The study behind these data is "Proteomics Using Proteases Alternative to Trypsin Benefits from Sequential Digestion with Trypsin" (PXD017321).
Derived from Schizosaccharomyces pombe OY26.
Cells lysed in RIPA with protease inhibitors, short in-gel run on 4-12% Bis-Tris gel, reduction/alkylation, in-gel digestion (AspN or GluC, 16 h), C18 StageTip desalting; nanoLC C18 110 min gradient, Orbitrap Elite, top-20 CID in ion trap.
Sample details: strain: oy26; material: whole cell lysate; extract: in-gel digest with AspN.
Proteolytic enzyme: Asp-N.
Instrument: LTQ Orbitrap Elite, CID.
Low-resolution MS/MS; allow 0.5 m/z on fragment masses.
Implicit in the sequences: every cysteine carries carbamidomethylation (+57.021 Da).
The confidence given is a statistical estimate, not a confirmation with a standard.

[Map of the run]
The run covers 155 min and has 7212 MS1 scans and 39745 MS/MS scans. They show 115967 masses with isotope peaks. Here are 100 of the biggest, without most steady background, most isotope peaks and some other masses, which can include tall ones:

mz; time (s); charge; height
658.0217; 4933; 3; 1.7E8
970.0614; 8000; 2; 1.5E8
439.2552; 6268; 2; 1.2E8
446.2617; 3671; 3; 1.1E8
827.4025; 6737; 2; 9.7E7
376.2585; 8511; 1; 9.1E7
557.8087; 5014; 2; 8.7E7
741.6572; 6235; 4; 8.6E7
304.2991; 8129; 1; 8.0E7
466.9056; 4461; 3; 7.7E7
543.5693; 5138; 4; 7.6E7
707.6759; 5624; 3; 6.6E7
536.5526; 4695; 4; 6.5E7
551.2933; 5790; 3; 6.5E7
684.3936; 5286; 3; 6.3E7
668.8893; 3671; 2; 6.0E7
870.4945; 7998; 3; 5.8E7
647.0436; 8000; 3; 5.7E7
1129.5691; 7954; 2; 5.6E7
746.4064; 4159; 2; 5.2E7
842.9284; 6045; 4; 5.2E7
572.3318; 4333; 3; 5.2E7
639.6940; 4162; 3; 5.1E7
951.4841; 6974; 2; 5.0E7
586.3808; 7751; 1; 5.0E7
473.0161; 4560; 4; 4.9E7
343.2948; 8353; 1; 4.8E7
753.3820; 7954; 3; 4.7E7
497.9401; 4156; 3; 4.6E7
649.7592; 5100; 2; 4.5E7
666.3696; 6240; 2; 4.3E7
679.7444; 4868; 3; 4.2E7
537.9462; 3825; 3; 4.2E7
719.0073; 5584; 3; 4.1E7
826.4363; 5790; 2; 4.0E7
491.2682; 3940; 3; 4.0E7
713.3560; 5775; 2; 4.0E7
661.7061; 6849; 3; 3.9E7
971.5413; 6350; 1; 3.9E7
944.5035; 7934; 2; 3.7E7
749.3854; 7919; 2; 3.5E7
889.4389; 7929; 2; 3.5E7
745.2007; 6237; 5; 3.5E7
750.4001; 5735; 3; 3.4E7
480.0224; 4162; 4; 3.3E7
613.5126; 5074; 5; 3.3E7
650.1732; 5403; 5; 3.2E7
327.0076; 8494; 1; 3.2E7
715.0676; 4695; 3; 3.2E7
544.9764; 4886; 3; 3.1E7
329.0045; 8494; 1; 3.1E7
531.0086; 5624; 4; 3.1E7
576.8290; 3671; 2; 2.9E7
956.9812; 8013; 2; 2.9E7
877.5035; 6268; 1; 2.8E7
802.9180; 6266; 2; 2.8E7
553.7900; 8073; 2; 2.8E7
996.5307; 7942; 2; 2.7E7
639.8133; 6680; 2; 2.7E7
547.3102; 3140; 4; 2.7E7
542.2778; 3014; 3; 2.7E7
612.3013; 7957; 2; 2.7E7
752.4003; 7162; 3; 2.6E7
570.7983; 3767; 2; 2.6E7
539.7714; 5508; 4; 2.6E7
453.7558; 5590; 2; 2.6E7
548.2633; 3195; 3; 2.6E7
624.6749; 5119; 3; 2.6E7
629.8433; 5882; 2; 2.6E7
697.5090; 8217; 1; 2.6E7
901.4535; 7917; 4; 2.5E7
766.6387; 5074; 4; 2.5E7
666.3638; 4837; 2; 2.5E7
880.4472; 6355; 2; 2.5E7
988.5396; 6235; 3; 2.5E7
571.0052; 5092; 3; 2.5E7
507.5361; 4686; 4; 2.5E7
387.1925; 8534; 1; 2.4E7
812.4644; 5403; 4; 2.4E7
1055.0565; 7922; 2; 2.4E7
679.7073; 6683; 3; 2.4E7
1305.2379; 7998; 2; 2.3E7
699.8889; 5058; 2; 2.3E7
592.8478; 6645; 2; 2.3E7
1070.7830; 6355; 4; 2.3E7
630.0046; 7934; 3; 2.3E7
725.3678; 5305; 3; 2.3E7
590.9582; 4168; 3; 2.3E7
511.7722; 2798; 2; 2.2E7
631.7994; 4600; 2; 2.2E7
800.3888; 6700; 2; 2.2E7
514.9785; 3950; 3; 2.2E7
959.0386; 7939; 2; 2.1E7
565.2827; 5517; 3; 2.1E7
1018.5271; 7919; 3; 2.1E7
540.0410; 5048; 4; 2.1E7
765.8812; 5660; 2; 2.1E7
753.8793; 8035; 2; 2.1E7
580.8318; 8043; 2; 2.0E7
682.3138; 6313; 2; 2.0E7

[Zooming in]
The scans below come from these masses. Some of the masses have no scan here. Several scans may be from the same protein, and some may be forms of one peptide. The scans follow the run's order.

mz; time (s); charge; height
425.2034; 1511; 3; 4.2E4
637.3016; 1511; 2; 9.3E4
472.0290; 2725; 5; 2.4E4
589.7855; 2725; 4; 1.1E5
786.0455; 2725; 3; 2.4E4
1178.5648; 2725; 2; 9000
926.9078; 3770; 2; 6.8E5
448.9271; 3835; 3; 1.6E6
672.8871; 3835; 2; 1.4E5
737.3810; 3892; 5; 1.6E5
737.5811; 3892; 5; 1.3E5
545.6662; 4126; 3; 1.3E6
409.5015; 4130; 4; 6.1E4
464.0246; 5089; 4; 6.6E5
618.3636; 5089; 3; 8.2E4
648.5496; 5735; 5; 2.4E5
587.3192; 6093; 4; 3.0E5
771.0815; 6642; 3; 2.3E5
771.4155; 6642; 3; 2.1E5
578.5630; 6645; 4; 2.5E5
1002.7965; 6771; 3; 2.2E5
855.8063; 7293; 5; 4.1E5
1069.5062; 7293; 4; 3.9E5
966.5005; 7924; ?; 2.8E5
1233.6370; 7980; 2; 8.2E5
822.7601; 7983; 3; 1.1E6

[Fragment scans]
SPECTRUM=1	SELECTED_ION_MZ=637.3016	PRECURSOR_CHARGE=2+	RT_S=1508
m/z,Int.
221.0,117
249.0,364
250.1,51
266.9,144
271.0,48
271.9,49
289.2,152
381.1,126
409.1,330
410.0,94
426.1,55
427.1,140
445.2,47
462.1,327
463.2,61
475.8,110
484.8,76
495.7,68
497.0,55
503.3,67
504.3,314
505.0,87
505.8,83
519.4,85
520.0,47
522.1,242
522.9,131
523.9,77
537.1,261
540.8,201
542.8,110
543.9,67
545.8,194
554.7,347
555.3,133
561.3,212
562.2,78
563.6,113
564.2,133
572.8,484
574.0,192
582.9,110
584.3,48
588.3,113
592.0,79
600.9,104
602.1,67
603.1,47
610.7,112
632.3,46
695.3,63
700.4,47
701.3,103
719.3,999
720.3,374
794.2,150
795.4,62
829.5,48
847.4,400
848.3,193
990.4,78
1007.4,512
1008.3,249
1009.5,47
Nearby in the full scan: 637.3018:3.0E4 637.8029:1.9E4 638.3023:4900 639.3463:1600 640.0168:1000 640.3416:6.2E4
Interpreted peaks: {"249.0": "b2-H2O", "266.9": "b2", "409.1": "b3-H2O", "410.0": "b3-H2O isotope", "427.1": "b3", "462.1": "y4", "463.2": "y4 isotope", "504.3": "y9^2", "537.1": "b4-H2O", "561.3": "y5", "562.2": "y5 isotope", "572.8": "y10^2", "632.3": "y6", "695.3": "b6-H2O", "701.3": "y7-H2O", "719.3": "y7", "720.3": "y7 isotope", "794.2": "b7-H2O", "829.5": "y8-H2O", "847.4": "y8", "848.3": "y8 isotope", "990.4": "y9-NH3", "1007.4": "y9", "1008.3": "y9 isotope"}
Ranked matches:
* EHCKSAVRSAE, 99%
Source protein: Meiotically up-regulated gene 64 protein (mug64, Q10253)

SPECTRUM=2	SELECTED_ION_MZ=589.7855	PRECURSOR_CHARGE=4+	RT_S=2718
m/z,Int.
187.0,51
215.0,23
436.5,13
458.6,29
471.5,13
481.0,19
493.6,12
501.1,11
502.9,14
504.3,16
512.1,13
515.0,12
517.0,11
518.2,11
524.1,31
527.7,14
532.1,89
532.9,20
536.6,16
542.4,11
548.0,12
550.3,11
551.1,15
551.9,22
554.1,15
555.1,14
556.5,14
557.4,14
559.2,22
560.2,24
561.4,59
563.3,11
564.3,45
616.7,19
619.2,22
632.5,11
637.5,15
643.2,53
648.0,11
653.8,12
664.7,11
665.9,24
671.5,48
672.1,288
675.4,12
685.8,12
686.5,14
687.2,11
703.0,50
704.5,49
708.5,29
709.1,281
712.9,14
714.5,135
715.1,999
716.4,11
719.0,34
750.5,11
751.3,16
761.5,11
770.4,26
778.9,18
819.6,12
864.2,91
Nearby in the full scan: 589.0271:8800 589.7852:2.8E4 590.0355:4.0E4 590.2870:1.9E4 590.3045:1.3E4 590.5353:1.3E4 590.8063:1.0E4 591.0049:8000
Interpreted peaks: {"187.0": "a2", "215.0": "b2", "672.1": "y18^3", "715.1": "y19^3", "864.2": "y15^2"}
Ranked matches:
* DVESAKPENLEHCKSAVRSAE, 99%
Source protein: Meiotically up-regulated gene 64 protein (mug64, Q10253)

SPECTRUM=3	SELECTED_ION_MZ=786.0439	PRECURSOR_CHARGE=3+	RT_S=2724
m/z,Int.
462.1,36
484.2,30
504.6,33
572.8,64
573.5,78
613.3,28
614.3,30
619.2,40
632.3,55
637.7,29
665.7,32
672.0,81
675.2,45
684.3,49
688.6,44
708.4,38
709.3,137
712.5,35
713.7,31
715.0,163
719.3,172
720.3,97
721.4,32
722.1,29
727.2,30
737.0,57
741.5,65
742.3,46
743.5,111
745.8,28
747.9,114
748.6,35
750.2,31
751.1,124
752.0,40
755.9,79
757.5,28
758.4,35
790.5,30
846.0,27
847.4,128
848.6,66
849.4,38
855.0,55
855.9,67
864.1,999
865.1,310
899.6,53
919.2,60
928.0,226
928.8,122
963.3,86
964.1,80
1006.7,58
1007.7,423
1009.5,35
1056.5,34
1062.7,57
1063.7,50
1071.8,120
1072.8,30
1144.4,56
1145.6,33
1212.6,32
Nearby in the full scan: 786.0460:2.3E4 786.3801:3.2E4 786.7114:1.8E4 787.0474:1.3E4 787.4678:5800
Against scan 1, this peptide measures about 1082.52 Da heavier. Shared peaks include scan 1's y4, y6, y7, y8, y9 and y10^2.
Interpreted peaks: {"462.1": "y4", "572.8": "y10^2", "614.3": "y6-H2O", "632.3": "y6", "709.3": "b7-H2O", "715.0": "y19^3", "719.3": "y7", "720.3": "y7 isotope", "727.2": "b7", "747.9": "y20^3", "751.1": "y13^2", "847.4": "y8", "864.1": "y15^2", "928.0": "y16^2", "963.3": "y17^2", "1007.7": "y9", "1071.8": "y19^2", "1144.4": "y10", "1212.6": "b11"}
Ranked matches:
* DVESAKPENLEHCKSAVRSAE, 99%
Source protein: Meiotically up-regulated gene 64 protein (mug64, Q10253)

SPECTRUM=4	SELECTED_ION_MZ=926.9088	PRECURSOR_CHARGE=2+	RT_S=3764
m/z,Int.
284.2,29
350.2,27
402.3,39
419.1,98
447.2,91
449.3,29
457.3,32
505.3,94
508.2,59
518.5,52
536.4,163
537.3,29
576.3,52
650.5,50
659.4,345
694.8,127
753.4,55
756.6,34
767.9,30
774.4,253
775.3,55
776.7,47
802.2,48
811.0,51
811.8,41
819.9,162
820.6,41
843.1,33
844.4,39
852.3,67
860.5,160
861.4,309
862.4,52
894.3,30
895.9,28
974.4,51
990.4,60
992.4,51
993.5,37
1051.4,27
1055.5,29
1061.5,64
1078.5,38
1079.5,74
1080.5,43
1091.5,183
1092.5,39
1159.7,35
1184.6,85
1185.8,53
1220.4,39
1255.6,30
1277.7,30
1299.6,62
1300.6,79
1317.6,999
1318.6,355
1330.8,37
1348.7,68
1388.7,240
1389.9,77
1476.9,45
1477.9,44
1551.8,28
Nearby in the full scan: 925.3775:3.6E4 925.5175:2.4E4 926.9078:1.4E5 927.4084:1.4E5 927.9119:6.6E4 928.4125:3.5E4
Interpreted peaks: {"284.2": "b3-H2O", "447.2": "b4-H2O", "505.3": "y4", "508.2": "a5", "536.4": "b5", "537.3": "b5 isotope", "576.3": "y5", "659.4": "y12^2 or y6-H2O", "694.8": "y13^2", "774.4": "y7", "775.3": "y7 isotope", "819.9": "y15^2", "844.4": "y8-NH3", "860.5": "b16^2 or y16-H2O^2", "861.4": "y8", "862.4": "y8 isotope", "974.4": "b9-H2O", "990.4": "y9", "992.4": "b9", "993.5": "b9 isotope", "1061.5": "b10-H2O", "1079.5": "b10", "1080.5": "b10 isotope", "1091.5": "y10", "1092.5": "y10 isotope", "1277.7": "b12", "1299.6": "y12-H2O", "1300.6": "y12-NH3", "1317.6": "y12", "1318.6": "y12 isotope", "1348.7": "b13", "1388.7": "y13", "1389.9": "y13 isotope", "1476.9": "b14", "1477.9": "b14 isotope", "1551.8": "y14"}
Ranked matches:
* DVSYAPETESPTAKNED, 99%
Source protein: Calnexin homolog (cal1, P36581)

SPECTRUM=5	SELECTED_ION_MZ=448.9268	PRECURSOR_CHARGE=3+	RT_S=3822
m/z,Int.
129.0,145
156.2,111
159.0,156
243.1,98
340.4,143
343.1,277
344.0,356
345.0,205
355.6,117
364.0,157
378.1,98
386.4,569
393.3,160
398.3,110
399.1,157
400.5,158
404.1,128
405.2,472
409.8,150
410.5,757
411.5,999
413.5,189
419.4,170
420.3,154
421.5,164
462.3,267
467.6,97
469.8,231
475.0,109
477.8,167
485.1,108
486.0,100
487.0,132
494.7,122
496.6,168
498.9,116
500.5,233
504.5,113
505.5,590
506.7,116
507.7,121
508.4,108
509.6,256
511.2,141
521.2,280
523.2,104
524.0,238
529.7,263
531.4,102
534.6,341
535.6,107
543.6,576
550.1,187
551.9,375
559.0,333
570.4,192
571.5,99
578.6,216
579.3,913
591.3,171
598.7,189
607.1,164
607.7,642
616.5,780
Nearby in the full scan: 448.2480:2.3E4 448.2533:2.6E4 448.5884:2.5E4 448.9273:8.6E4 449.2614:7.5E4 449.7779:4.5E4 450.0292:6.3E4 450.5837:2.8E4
Interpreted peaks: {"462.3": "y4", "543.6": "b9^2", "591.3": "y5", "607.7": "b10^2"}
Ranked matches:
* DKRLQLEMAKL, 90%
Source protein: Meiotically up-regulated gene 64 protein (mug64, Q10253)

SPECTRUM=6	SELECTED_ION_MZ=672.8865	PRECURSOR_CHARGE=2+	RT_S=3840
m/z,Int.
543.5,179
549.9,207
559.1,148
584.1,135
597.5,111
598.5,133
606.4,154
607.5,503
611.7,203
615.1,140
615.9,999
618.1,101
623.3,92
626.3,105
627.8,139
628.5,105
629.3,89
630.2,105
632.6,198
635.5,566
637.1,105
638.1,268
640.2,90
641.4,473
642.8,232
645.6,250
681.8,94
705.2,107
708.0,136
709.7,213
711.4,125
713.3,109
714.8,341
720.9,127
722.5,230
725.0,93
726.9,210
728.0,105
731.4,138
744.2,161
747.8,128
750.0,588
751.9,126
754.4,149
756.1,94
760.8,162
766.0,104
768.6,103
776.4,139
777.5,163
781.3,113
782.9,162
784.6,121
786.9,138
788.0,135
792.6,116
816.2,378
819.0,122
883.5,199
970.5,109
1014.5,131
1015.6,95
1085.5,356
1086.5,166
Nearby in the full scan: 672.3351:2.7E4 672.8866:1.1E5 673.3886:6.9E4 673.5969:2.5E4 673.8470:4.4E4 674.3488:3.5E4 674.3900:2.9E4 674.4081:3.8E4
Interpreted peaks: {"607.5": "b10^2", "623.3": "b5-H2O", "641.4": "b5", "754.4": "b6", "883.5": "b7", "1014.5": "b8", "1015.6": "b8 isotope", "1085.5": "b9", "1086.5": "b9 isotope"}
Ranked matches:
* DKRLQLEMAKL, 99%
Source protein: Meiotically up-regulated gene 64 protein (mug64, Q10253)

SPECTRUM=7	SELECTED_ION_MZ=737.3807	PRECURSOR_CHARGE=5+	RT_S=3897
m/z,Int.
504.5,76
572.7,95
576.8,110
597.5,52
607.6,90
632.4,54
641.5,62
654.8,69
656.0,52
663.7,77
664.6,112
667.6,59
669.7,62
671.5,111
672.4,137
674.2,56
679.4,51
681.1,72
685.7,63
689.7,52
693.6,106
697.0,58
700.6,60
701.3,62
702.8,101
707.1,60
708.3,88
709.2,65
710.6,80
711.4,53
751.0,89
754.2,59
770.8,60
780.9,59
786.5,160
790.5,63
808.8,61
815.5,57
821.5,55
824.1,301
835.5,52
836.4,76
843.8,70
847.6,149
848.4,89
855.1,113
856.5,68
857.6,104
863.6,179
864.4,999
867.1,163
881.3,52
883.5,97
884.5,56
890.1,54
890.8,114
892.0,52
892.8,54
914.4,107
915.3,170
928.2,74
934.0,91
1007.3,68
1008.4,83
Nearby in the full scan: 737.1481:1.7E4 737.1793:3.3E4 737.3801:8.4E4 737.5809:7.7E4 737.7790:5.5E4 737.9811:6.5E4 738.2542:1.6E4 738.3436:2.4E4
Interpreted peaks: {"607.6": "b10^2", "632.4": "y6", "751.0": "y13^2", "824.1": "y22^3", "847.6": "y8", "864.4": "y15^2", "883.5": "b7", "884.5": "b7 isotope", "914.4": "b16^2", "934.0": "y25^3"}
Ranked matches:
* DKRLQLEMAKLDVESAKPENLEHCKSAVRSAE isolated at M+1, 95%
Source protein: Meiotically up-regulated gene 64 protein (mug64, Q10253)

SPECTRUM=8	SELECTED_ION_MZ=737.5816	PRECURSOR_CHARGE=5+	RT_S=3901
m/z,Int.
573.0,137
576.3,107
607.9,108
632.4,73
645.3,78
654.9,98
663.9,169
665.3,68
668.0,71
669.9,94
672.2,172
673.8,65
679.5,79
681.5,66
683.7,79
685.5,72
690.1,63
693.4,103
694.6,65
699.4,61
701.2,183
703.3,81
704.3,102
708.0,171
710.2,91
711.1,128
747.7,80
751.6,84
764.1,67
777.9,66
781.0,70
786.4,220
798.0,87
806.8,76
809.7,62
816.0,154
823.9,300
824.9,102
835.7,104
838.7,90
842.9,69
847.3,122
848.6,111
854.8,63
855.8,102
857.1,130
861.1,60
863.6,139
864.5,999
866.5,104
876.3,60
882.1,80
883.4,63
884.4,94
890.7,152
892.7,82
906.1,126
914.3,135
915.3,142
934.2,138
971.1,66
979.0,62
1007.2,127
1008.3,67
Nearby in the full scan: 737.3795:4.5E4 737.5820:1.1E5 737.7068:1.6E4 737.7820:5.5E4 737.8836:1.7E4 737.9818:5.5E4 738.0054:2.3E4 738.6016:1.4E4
Interpreted peaks: {"632.4": "y6", "823.9": "y22^3", "835.7": "b14^2", "847.3": "y8", "883.4": "b7", "1007.2": "y18^2"}
Ranked matches:
* DKRLQLEMAKLDVESAKPENLEHCKSAVRSAE isolated at M+2, 80%
* DKRLQLEMAKLDVESAKPEN[Deamidated]LEHCKSAVRSAE isolated at M+1, 5%
Either deamidation, or the instrument picked a heavier isotope.
Source protein: Meiotically up-regulated gene 64 protein (mug64, Q10253)

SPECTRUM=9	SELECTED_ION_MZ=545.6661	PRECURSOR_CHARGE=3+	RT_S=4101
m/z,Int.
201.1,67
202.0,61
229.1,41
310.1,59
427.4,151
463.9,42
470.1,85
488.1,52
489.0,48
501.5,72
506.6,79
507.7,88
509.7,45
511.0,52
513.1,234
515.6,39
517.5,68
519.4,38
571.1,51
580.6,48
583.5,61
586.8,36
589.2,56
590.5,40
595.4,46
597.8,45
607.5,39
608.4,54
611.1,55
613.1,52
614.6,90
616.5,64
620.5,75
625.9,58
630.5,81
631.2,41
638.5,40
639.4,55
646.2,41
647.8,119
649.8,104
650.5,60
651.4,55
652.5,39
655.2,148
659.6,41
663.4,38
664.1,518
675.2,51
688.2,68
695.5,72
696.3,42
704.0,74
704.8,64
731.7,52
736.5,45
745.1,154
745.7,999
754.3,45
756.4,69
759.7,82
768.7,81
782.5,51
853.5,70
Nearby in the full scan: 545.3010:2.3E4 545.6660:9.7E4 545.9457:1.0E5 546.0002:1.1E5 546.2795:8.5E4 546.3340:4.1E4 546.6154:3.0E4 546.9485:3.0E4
Interpreted peaks: {"201.1": "a2", "427.4": "y8^2", "470.1": "b4", "507.7": "y14^3", "647.8": "y12^2", "756.4": "y7", "759.7": "b14^2", "782.5": "b7", "853.5": "y8"}
Ranked matches:
* DIIKAKLPPNVAEKV, 99%
Source protein: Calnexin homolog (cal1, P36581)

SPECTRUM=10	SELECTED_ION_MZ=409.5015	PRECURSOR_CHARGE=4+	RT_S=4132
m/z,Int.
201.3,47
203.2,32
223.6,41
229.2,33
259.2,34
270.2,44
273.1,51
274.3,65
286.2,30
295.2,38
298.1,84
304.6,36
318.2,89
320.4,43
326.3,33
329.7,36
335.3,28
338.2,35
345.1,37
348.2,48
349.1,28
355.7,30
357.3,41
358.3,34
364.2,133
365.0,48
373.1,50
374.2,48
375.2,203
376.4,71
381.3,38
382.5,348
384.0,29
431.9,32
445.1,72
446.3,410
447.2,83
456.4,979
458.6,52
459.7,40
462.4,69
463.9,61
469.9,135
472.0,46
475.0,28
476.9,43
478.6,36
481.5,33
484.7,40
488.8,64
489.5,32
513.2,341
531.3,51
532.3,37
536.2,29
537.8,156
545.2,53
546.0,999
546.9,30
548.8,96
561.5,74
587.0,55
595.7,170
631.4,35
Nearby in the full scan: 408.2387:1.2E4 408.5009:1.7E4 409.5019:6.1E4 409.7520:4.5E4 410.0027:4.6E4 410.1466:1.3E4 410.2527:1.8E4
Interpreted peaks: {"364.2": "b10^3", "375.2": "y3", "376.4": "y3 isotope", "446.3": "y4", "447.2": "y4 isotope", "545.2": "y5", "546.0": "b10^2", "595.7": "b11^2"}
Ranked matches:
* DIIKAKLPPNVAEKV, 99%
Source protein: Calnexin homolog (cal1, P36581)

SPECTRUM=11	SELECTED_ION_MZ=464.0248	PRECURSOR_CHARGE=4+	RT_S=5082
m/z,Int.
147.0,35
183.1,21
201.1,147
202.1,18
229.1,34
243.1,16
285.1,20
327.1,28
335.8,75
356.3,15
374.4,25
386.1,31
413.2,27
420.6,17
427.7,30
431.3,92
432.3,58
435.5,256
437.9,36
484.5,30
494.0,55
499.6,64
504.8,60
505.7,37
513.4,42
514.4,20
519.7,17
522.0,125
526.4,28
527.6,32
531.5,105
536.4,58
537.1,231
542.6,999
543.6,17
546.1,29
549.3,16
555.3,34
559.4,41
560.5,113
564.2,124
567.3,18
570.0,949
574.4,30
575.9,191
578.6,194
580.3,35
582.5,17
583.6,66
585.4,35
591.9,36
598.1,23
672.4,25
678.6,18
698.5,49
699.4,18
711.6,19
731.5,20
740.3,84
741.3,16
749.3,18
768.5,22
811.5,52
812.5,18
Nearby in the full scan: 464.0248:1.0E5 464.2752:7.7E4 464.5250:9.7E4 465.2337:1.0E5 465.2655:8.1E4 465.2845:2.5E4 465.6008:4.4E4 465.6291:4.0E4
Interpreted peaks: {"147.0": "y1", "201.1": "a2", "229.1": "b2", "413.2": "y3-H2O", "431.3": "y3", "522.0": "y8^2", "527.6": "b9^2", "542.6": "y13^3", "559.4": "y4", "570.0": "b14^3", "578.6": "y9^2", "585.4": "b5", "672.4": "y5", "698.5": "b6", "699.4": "b6 isotope", "811.5": "b7", "812.5": "b7 isotope"}
Ranked matches:
* DLLRSIIKNQLKFHQ, 99%
Source protein: Meiotically up-regulated gene 64 protein (mug64, Q10253)

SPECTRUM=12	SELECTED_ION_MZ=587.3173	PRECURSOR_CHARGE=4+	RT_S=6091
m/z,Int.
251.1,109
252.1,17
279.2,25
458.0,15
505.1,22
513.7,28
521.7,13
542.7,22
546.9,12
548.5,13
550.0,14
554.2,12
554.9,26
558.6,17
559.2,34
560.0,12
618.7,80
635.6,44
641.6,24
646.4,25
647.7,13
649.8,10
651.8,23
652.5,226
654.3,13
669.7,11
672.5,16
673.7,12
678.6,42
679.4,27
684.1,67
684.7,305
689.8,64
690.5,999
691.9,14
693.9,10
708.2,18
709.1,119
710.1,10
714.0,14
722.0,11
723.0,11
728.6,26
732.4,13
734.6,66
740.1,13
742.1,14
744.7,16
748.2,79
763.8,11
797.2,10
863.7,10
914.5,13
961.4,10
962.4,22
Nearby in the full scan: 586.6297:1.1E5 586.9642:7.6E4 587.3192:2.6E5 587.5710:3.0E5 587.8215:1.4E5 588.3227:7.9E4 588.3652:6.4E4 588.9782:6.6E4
Interpreted peaks: {"251.1": "a2", "279.2": "b2", "559.2": "y4", "560.0": "y4 isotope", "618.7": "y15^3", "652.5": "y16^3 or b11^2", "678.6": "y11^2", "690.5": "y17^3"}
Ranked matches:
* DYNTDLLRSIIKNQLKFHQ, 99%
Source protein: Meiotically up-regulated gene 64 protein (mug64, Q10253)

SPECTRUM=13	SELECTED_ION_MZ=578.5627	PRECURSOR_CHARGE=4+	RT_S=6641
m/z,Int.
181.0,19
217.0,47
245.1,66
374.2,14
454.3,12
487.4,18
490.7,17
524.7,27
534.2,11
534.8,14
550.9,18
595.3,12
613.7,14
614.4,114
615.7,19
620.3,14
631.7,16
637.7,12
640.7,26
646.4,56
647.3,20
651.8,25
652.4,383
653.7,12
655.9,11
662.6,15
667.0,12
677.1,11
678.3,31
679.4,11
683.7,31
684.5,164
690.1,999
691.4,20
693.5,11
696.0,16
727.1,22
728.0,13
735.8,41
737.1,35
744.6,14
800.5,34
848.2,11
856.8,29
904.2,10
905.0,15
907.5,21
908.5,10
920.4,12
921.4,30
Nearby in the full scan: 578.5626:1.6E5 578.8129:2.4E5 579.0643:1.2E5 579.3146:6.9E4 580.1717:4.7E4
Interpreted peaks: {"217.0": "a2", "245.1": "b2", "614.4": "y16^3", "652.4": "y17^3", "684.5": "b18^3", "690.1": "y18^3", "735.8": "y12^2", "856.8": "y14^2", "907.5": "y7", "908.5": "y7 isotope"}
Ranked matches:
* DELNGAIEHAKILYEQILNK, 99%
Source protein: Meiotically up-regulated gene 64 protein (mug64, Q10253)

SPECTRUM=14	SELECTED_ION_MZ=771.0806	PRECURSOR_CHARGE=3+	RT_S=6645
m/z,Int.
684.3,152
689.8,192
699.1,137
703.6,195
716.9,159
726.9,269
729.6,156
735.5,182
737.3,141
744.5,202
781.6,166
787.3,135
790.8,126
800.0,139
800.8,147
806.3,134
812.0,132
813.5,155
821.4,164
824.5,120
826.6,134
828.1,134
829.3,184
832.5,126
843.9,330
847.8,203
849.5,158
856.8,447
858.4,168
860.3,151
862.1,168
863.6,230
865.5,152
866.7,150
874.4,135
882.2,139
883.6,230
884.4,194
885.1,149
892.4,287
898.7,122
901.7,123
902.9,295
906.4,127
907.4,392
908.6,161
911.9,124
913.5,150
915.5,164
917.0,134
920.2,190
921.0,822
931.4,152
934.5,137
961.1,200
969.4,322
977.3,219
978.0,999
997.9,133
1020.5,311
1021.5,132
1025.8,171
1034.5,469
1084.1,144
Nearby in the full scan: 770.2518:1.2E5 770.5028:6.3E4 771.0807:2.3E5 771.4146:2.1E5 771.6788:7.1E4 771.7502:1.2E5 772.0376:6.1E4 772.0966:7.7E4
Same neutral mass as scan 13, in a different charge state and at about the same time. The peaks in common include scan 13's y7, y12^2 and y14^2.
Interpreted peaks: {"735.5": "y12^2", "744.5": "y6", "800.0": "y13^2", "856.8": "y14^2", "907.4": "y7", "908.6": "y7 isotope", "921.0": "y16^2", "969.4": "b17^2", "978.0": "y17^2", "1020.5": "y8", "1021.5": "y8 isotope", "1034.5": "y18^2"}
Ranked matches:
* DELNGAIEHAKILYEQILNK, 99%
Source protein: Meiotically up-regulated gene 64 protein (mug64, Q10253)

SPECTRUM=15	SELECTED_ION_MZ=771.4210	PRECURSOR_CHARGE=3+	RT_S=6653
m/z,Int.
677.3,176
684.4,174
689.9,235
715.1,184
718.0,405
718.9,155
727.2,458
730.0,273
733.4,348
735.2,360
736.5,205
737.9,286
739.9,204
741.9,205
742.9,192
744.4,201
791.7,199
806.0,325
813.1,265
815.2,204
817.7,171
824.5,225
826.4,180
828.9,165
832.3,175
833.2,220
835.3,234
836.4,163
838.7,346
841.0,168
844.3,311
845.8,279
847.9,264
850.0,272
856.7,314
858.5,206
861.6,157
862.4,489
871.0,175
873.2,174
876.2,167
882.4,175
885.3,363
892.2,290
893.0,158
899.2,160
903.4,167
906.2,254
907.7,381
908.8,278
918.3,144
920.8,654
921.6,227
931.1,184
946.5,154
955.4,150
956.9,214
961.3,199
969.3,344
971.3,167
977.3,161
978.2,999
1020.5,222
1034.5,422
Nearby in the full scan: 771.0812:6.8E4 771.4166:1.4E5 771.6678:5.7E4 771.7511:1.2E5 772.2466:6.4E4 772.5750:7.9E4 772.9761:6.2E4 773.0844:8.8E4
Interpreted peaks: {"744.4": "y6", "856.7": "y14^2", "892.2": "y15^2", "907.7": "y7", "908.8": "y7 isotope", "920.8": "y16^2", "1020.5": "y8", "1034.5": "y18^2"}
Ranked matches:
* DELNGAIEHAKILYEQILNK isolated at M+1, 50%
* DELN[Deamidated]GAIEHAKILYEQILNK, 40%
Either deamidation, or the instrument picked a heavier isotope.
Source protein: Meiotically up-regulated gene 64 protein (mug64, Q10253)

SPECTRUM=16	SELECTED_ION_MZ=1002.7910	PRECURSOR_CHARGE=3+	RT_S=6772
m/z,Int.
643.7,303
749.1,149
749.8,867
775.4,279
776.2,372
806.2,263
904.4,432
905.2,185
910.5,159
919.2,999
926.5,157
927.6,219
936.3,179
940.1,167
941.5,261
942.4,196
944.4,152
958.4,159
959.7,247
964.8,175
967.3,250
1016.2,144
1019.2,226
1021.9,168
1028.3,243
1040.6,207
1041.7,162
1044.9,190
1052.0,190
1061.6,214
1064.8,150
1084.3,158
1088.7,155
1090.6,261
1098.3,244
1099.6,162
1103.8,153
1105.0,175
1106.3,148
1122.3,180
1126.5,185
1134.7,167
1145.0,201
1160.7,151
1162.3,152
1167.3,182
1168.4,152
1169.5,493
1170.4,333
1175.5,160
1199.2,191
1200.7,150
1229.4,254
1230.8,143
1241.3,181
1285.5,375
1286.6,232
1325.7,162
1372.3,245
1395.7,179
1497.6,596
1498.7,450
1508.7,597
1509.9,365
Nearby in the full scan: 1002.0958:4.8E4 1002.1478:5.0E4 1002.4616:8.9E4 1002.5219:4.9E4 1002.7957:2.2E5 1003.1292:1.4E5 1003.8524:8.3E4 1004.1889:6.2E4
Interpreted peaks: no assignments
Ranked matches: unidentified

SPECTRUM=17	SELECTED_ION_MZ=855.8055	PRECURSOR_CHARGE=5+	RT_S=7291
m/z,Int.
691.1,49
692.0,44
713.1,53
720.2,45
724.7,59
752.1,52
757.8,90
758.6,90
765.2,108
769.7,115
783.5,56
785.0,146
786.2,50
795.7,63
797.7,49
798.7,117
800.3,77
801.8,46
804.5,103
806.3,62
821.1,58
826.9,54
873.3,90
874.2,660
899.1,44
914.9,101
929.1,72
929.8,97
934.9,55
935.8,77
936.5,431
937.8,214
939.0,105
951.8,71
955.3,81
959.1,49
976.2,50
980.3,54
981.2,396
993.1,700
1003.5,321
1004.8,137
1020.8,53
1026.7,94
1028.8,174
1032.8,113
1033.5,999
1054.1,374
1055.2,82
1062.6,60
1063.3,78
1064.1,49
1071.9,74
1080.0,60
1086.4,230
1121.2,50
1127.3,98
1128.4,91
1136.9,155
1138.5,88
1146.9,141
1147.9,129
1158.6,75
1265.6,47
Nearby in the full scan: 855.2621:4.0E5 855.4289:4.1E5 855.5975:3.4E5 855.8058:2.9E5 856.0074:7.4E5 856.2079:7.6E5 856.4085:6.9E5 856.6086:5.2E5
Interpreted peaks: {"757.8": "b20^3", "804.5": "y7", "937.8": "y16^2", "1146.9": "y19^2"}
Ranked matches:
* DDDHPSHFGPLYGVGFELWTMQPNIRFSNIYVGHSIE, 90%
Source protein: Calnexin homolog (cal1, P36581)

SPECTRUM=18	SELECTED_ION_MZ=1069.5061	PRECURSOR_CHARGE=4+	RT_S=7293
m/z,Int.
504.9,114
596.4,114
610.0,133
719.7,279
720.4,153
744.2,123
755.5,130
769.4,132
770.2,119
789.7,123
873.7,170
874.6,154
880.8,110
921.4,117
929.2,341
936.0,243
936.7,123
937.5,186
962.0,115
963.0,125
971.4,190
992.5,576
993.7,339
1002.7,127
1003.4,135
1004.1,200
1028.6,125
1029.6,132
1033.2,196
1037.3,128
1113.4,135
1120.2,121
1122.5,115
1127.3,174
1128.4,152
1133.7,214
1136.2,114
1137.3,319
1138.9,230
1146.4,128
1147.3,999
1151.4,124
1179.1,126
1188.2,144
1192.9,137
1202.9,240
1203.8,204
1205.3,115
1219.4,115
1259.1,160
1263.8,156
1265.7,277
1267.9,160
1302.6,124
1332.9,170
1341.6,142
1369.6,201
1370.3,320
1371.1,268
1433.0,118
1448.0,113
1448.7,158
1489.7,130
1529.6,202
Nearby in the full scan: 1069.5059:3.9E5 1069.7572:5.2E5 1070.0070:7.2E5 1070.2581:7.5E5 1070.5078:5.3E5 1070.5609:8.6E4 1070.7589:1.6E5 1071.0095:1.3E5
Interpreted peaks: {"504.9": "b9^2", "610.0": "b11^2", "769.4": "b14^2", "873.7": "y15^2", "936.0": "b17^2", "992.5": "b18^2", "1136.2": "b20^2", "1265.7": "y11 or b22^2", "1267.9": "y21^2", "1341.6": "y22^2", "1369.6": "y23^2", "1448.0": "y25^2", "1529.6": "y26^2"}
Ranked matches:
* DDDHPSHFGPLYGVGFELWTMQPNIRFSNIYVGHSIE, 90%
Source protein: Calnexin homolog (cal1, P36581)

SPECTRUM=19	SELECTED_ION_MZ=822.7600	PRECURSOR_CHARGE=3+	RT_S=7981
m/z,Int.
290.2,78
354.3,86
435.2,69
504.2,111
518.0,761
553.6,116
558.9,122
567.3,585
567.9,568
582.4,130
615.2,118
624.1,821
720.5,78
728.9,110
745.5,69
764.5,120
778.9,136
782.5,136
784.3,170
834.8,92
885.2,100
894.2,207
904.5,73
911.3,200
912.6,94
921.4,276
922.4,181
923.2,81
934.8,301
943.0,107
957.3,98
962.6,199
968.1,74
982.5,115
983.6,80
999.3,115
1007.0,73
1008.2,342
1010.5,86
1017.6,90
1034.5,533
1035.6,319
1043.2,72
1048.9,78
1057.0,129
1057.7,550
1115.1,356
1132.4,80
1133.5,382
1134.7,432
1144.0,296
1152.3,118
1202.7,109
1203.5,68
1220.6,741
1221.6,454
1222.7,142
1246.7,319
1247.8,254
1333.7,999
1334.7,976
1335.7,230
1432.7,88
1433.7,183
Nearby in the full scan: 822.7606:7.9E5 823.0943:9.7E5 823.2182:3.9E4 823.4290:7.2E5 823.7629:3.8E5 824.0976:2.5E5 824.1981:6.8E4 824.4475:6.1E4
Interpreted peaks: {"354.3": "y3", "435.2": "y4-H2O", "518.0": "b9^2", "567.3": "b10^2", "624.1": "b11^2", "728.9": "b13^2", "778.9": "b14^2", "904.5": "b8-NH3", "911.3": "y8", "921.4": "b8", "922.4": "b8 isotope", "943.0": "b17^2", "1010.5": "y9", "1034.5": "b9", "1035.6": "b9 isotope", "1057.0": "b19^2", "1132.4": "y20^2", "1133.5": "b10", "1220.6": "y11", "1221.6": "y11 isotope", "1246.7": "b11", "1247.8": "b11 isotope", "1333.7": "y12", "1334.7": "y12 isotope", "1432.7": "y13"}
Ranked matches:
* DSLKEAYNLVLPIVETVEVDGY, 90%
Source protein: Meiotically up-regulated gene 64 protein (mug64, Q10253)

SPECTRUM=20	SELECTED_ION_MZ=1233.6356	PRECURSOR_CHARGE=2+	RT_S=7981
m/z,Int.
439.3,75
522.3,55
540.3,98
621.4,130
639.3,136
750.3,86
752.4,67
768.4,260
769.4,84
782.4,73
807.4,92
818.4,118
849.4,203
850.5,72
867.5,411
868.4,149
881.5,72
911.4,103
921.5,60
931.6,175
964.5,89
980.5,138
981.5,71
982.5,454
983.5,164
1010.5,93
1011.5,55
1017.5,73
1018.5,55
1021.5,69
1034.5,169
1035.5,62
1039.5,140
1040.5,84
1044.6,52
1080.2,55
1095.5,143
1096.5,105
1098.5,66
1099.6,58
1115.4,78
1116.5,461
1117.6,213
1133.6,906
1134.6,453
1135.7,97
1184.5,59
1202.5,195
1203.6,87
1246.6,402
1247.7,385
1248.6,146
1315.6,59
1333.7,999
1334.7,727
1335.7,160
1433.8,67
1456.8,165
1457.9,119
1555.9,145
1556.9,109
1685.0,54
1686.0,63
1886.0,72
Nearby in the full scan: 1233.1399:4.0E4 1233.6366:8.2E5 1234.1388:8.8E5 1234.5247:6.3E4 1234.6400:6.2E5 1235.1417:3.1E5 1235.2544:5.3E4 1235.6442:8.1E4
Same neutral mass as scan 19, in a different charge state and at about the same time. Shared peaks include scan 19's b8, b9, b10, b11, y8, y9 and y12.
Interpreted peaks: {"782.4": "y7", "807.4": "b7", "911.4": "y8", "921.5": "b8", "1010.5": "y9", "1011.5": "y9 isotope", "1017.5": "b9-NH3", "1018.5": "b9-NH3 isotope", "1034.5": "b9", "1035.5": "b9 isotope", "1115.4": "b10-H2O", "1116.5": "b10-NH3", "1117.6": "b10-NH3 isotope", "1133.6": "b10", "1134.6": "b10 isotope", "1202.5": "y11-H2O", "1203.6": "y11-H2O isotope", "1246.6": "b11", "1247.7": "b11 isotope", "1315.6": "y12-H2O", "1333.7": "y12", "1334.7": "y12 isotope", "1456.8": "b13", "1457.9": "b13 isotope", "1555.9": "b14", "1556.9": "b14 isotope", "1685.0": "b15", "1686.0": "b15 isotope"}
Ranked matches:
* DSLKEAYNLVLPIVETVEVDGY, 90%
Source protein: Meiotically up-regulated gene 64 protein (mug64, Q10253)

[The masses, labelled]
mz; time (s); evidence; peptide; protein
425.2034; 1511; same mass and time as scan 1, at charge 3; EHCKSAVRSAE; mug64
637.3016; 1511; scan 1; EHCKSAVRSAE; mug64
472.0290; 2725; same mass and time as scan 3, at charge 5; DVESAKPENLEHCKSAVRSAE; mug64
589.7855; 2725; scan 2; DVESAKPENLEHCKSAVRSAE; mug64
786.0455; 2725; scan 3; DVESAKPENLEHCKSAVRSAE; mug64
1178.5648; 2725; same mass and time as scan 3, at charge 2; DVESAKPENLEHCKSAVRSAE; mug64
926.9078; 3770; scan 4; DVSYAPETESPTAKNED; cal1
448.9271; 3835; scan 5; DKRLQLEMAKL; mug64
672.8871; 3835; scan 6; DKRLQLEMAKL; mug64
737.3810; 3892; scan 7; DKRLQLEMAKLDVESAKPENLEHCKSAVRSAE isolated at M+1; mug64
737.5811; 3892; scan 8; DKRLQLEMAKLDVESAKPENLEHCKSAVRSAE isolated at M+2 (uncertain); mug64
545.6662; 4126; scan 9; DIIKAKLPPNVAEKV; cal1
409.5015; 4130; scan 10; DIIKAKLPPNVAEKV; cal1
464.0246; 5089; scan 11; DLLRSIIKNQLKFHQ; mug64
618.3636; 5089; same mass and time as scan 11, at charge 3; DLLRSIIKNQLKFHQ; mug64
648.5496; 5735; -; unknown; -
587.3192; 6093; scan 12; DYNTDLLRSIIKNQLKFHQ; mug64
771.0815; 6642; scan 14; DELNGAIEHAKILYEQILNK; mug64
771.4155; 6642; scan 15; DELNGAIEHAKILYEQILNK isolated at M+1 (uncertain); mug64
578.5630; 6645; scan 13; DELNGAIEHAKILYEQILNK; mug64
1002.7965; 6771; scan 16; unknown; -
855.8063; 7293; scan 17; DDDHPSHFGPLYGVGFELWTMQPNIRFSNIYVGHSIE; cal1
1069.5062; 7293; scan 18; DDDHPSHFGPLYGVGFELWTMQPNIRFSNIYVGHSIE; cal1
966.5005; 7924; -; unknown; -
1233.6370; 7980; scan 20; DSLKEAYNLVLPIVETVEVDGY; mug64
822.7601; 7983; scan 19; DSLKEAYNLVLPIVETVEVDGY; mug64

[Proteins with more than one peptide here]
- Scans 1, 2, 3, 5, 6, 7, 8, 11, 12, 13, 14, 15, 19 and 20: 8 peptides of Meiotically up-regulated gene 64 protein (mug64, Q10253). These scans cover residues 55-76 and 205-275 of its 286 residues.
- Scans 4, 9, 10, 17 and 18: 3 peptides of Calnexin homolog (cal1, P36581). These scans cover residues 375-411, 461-475 and 544-560 of its 560 residues.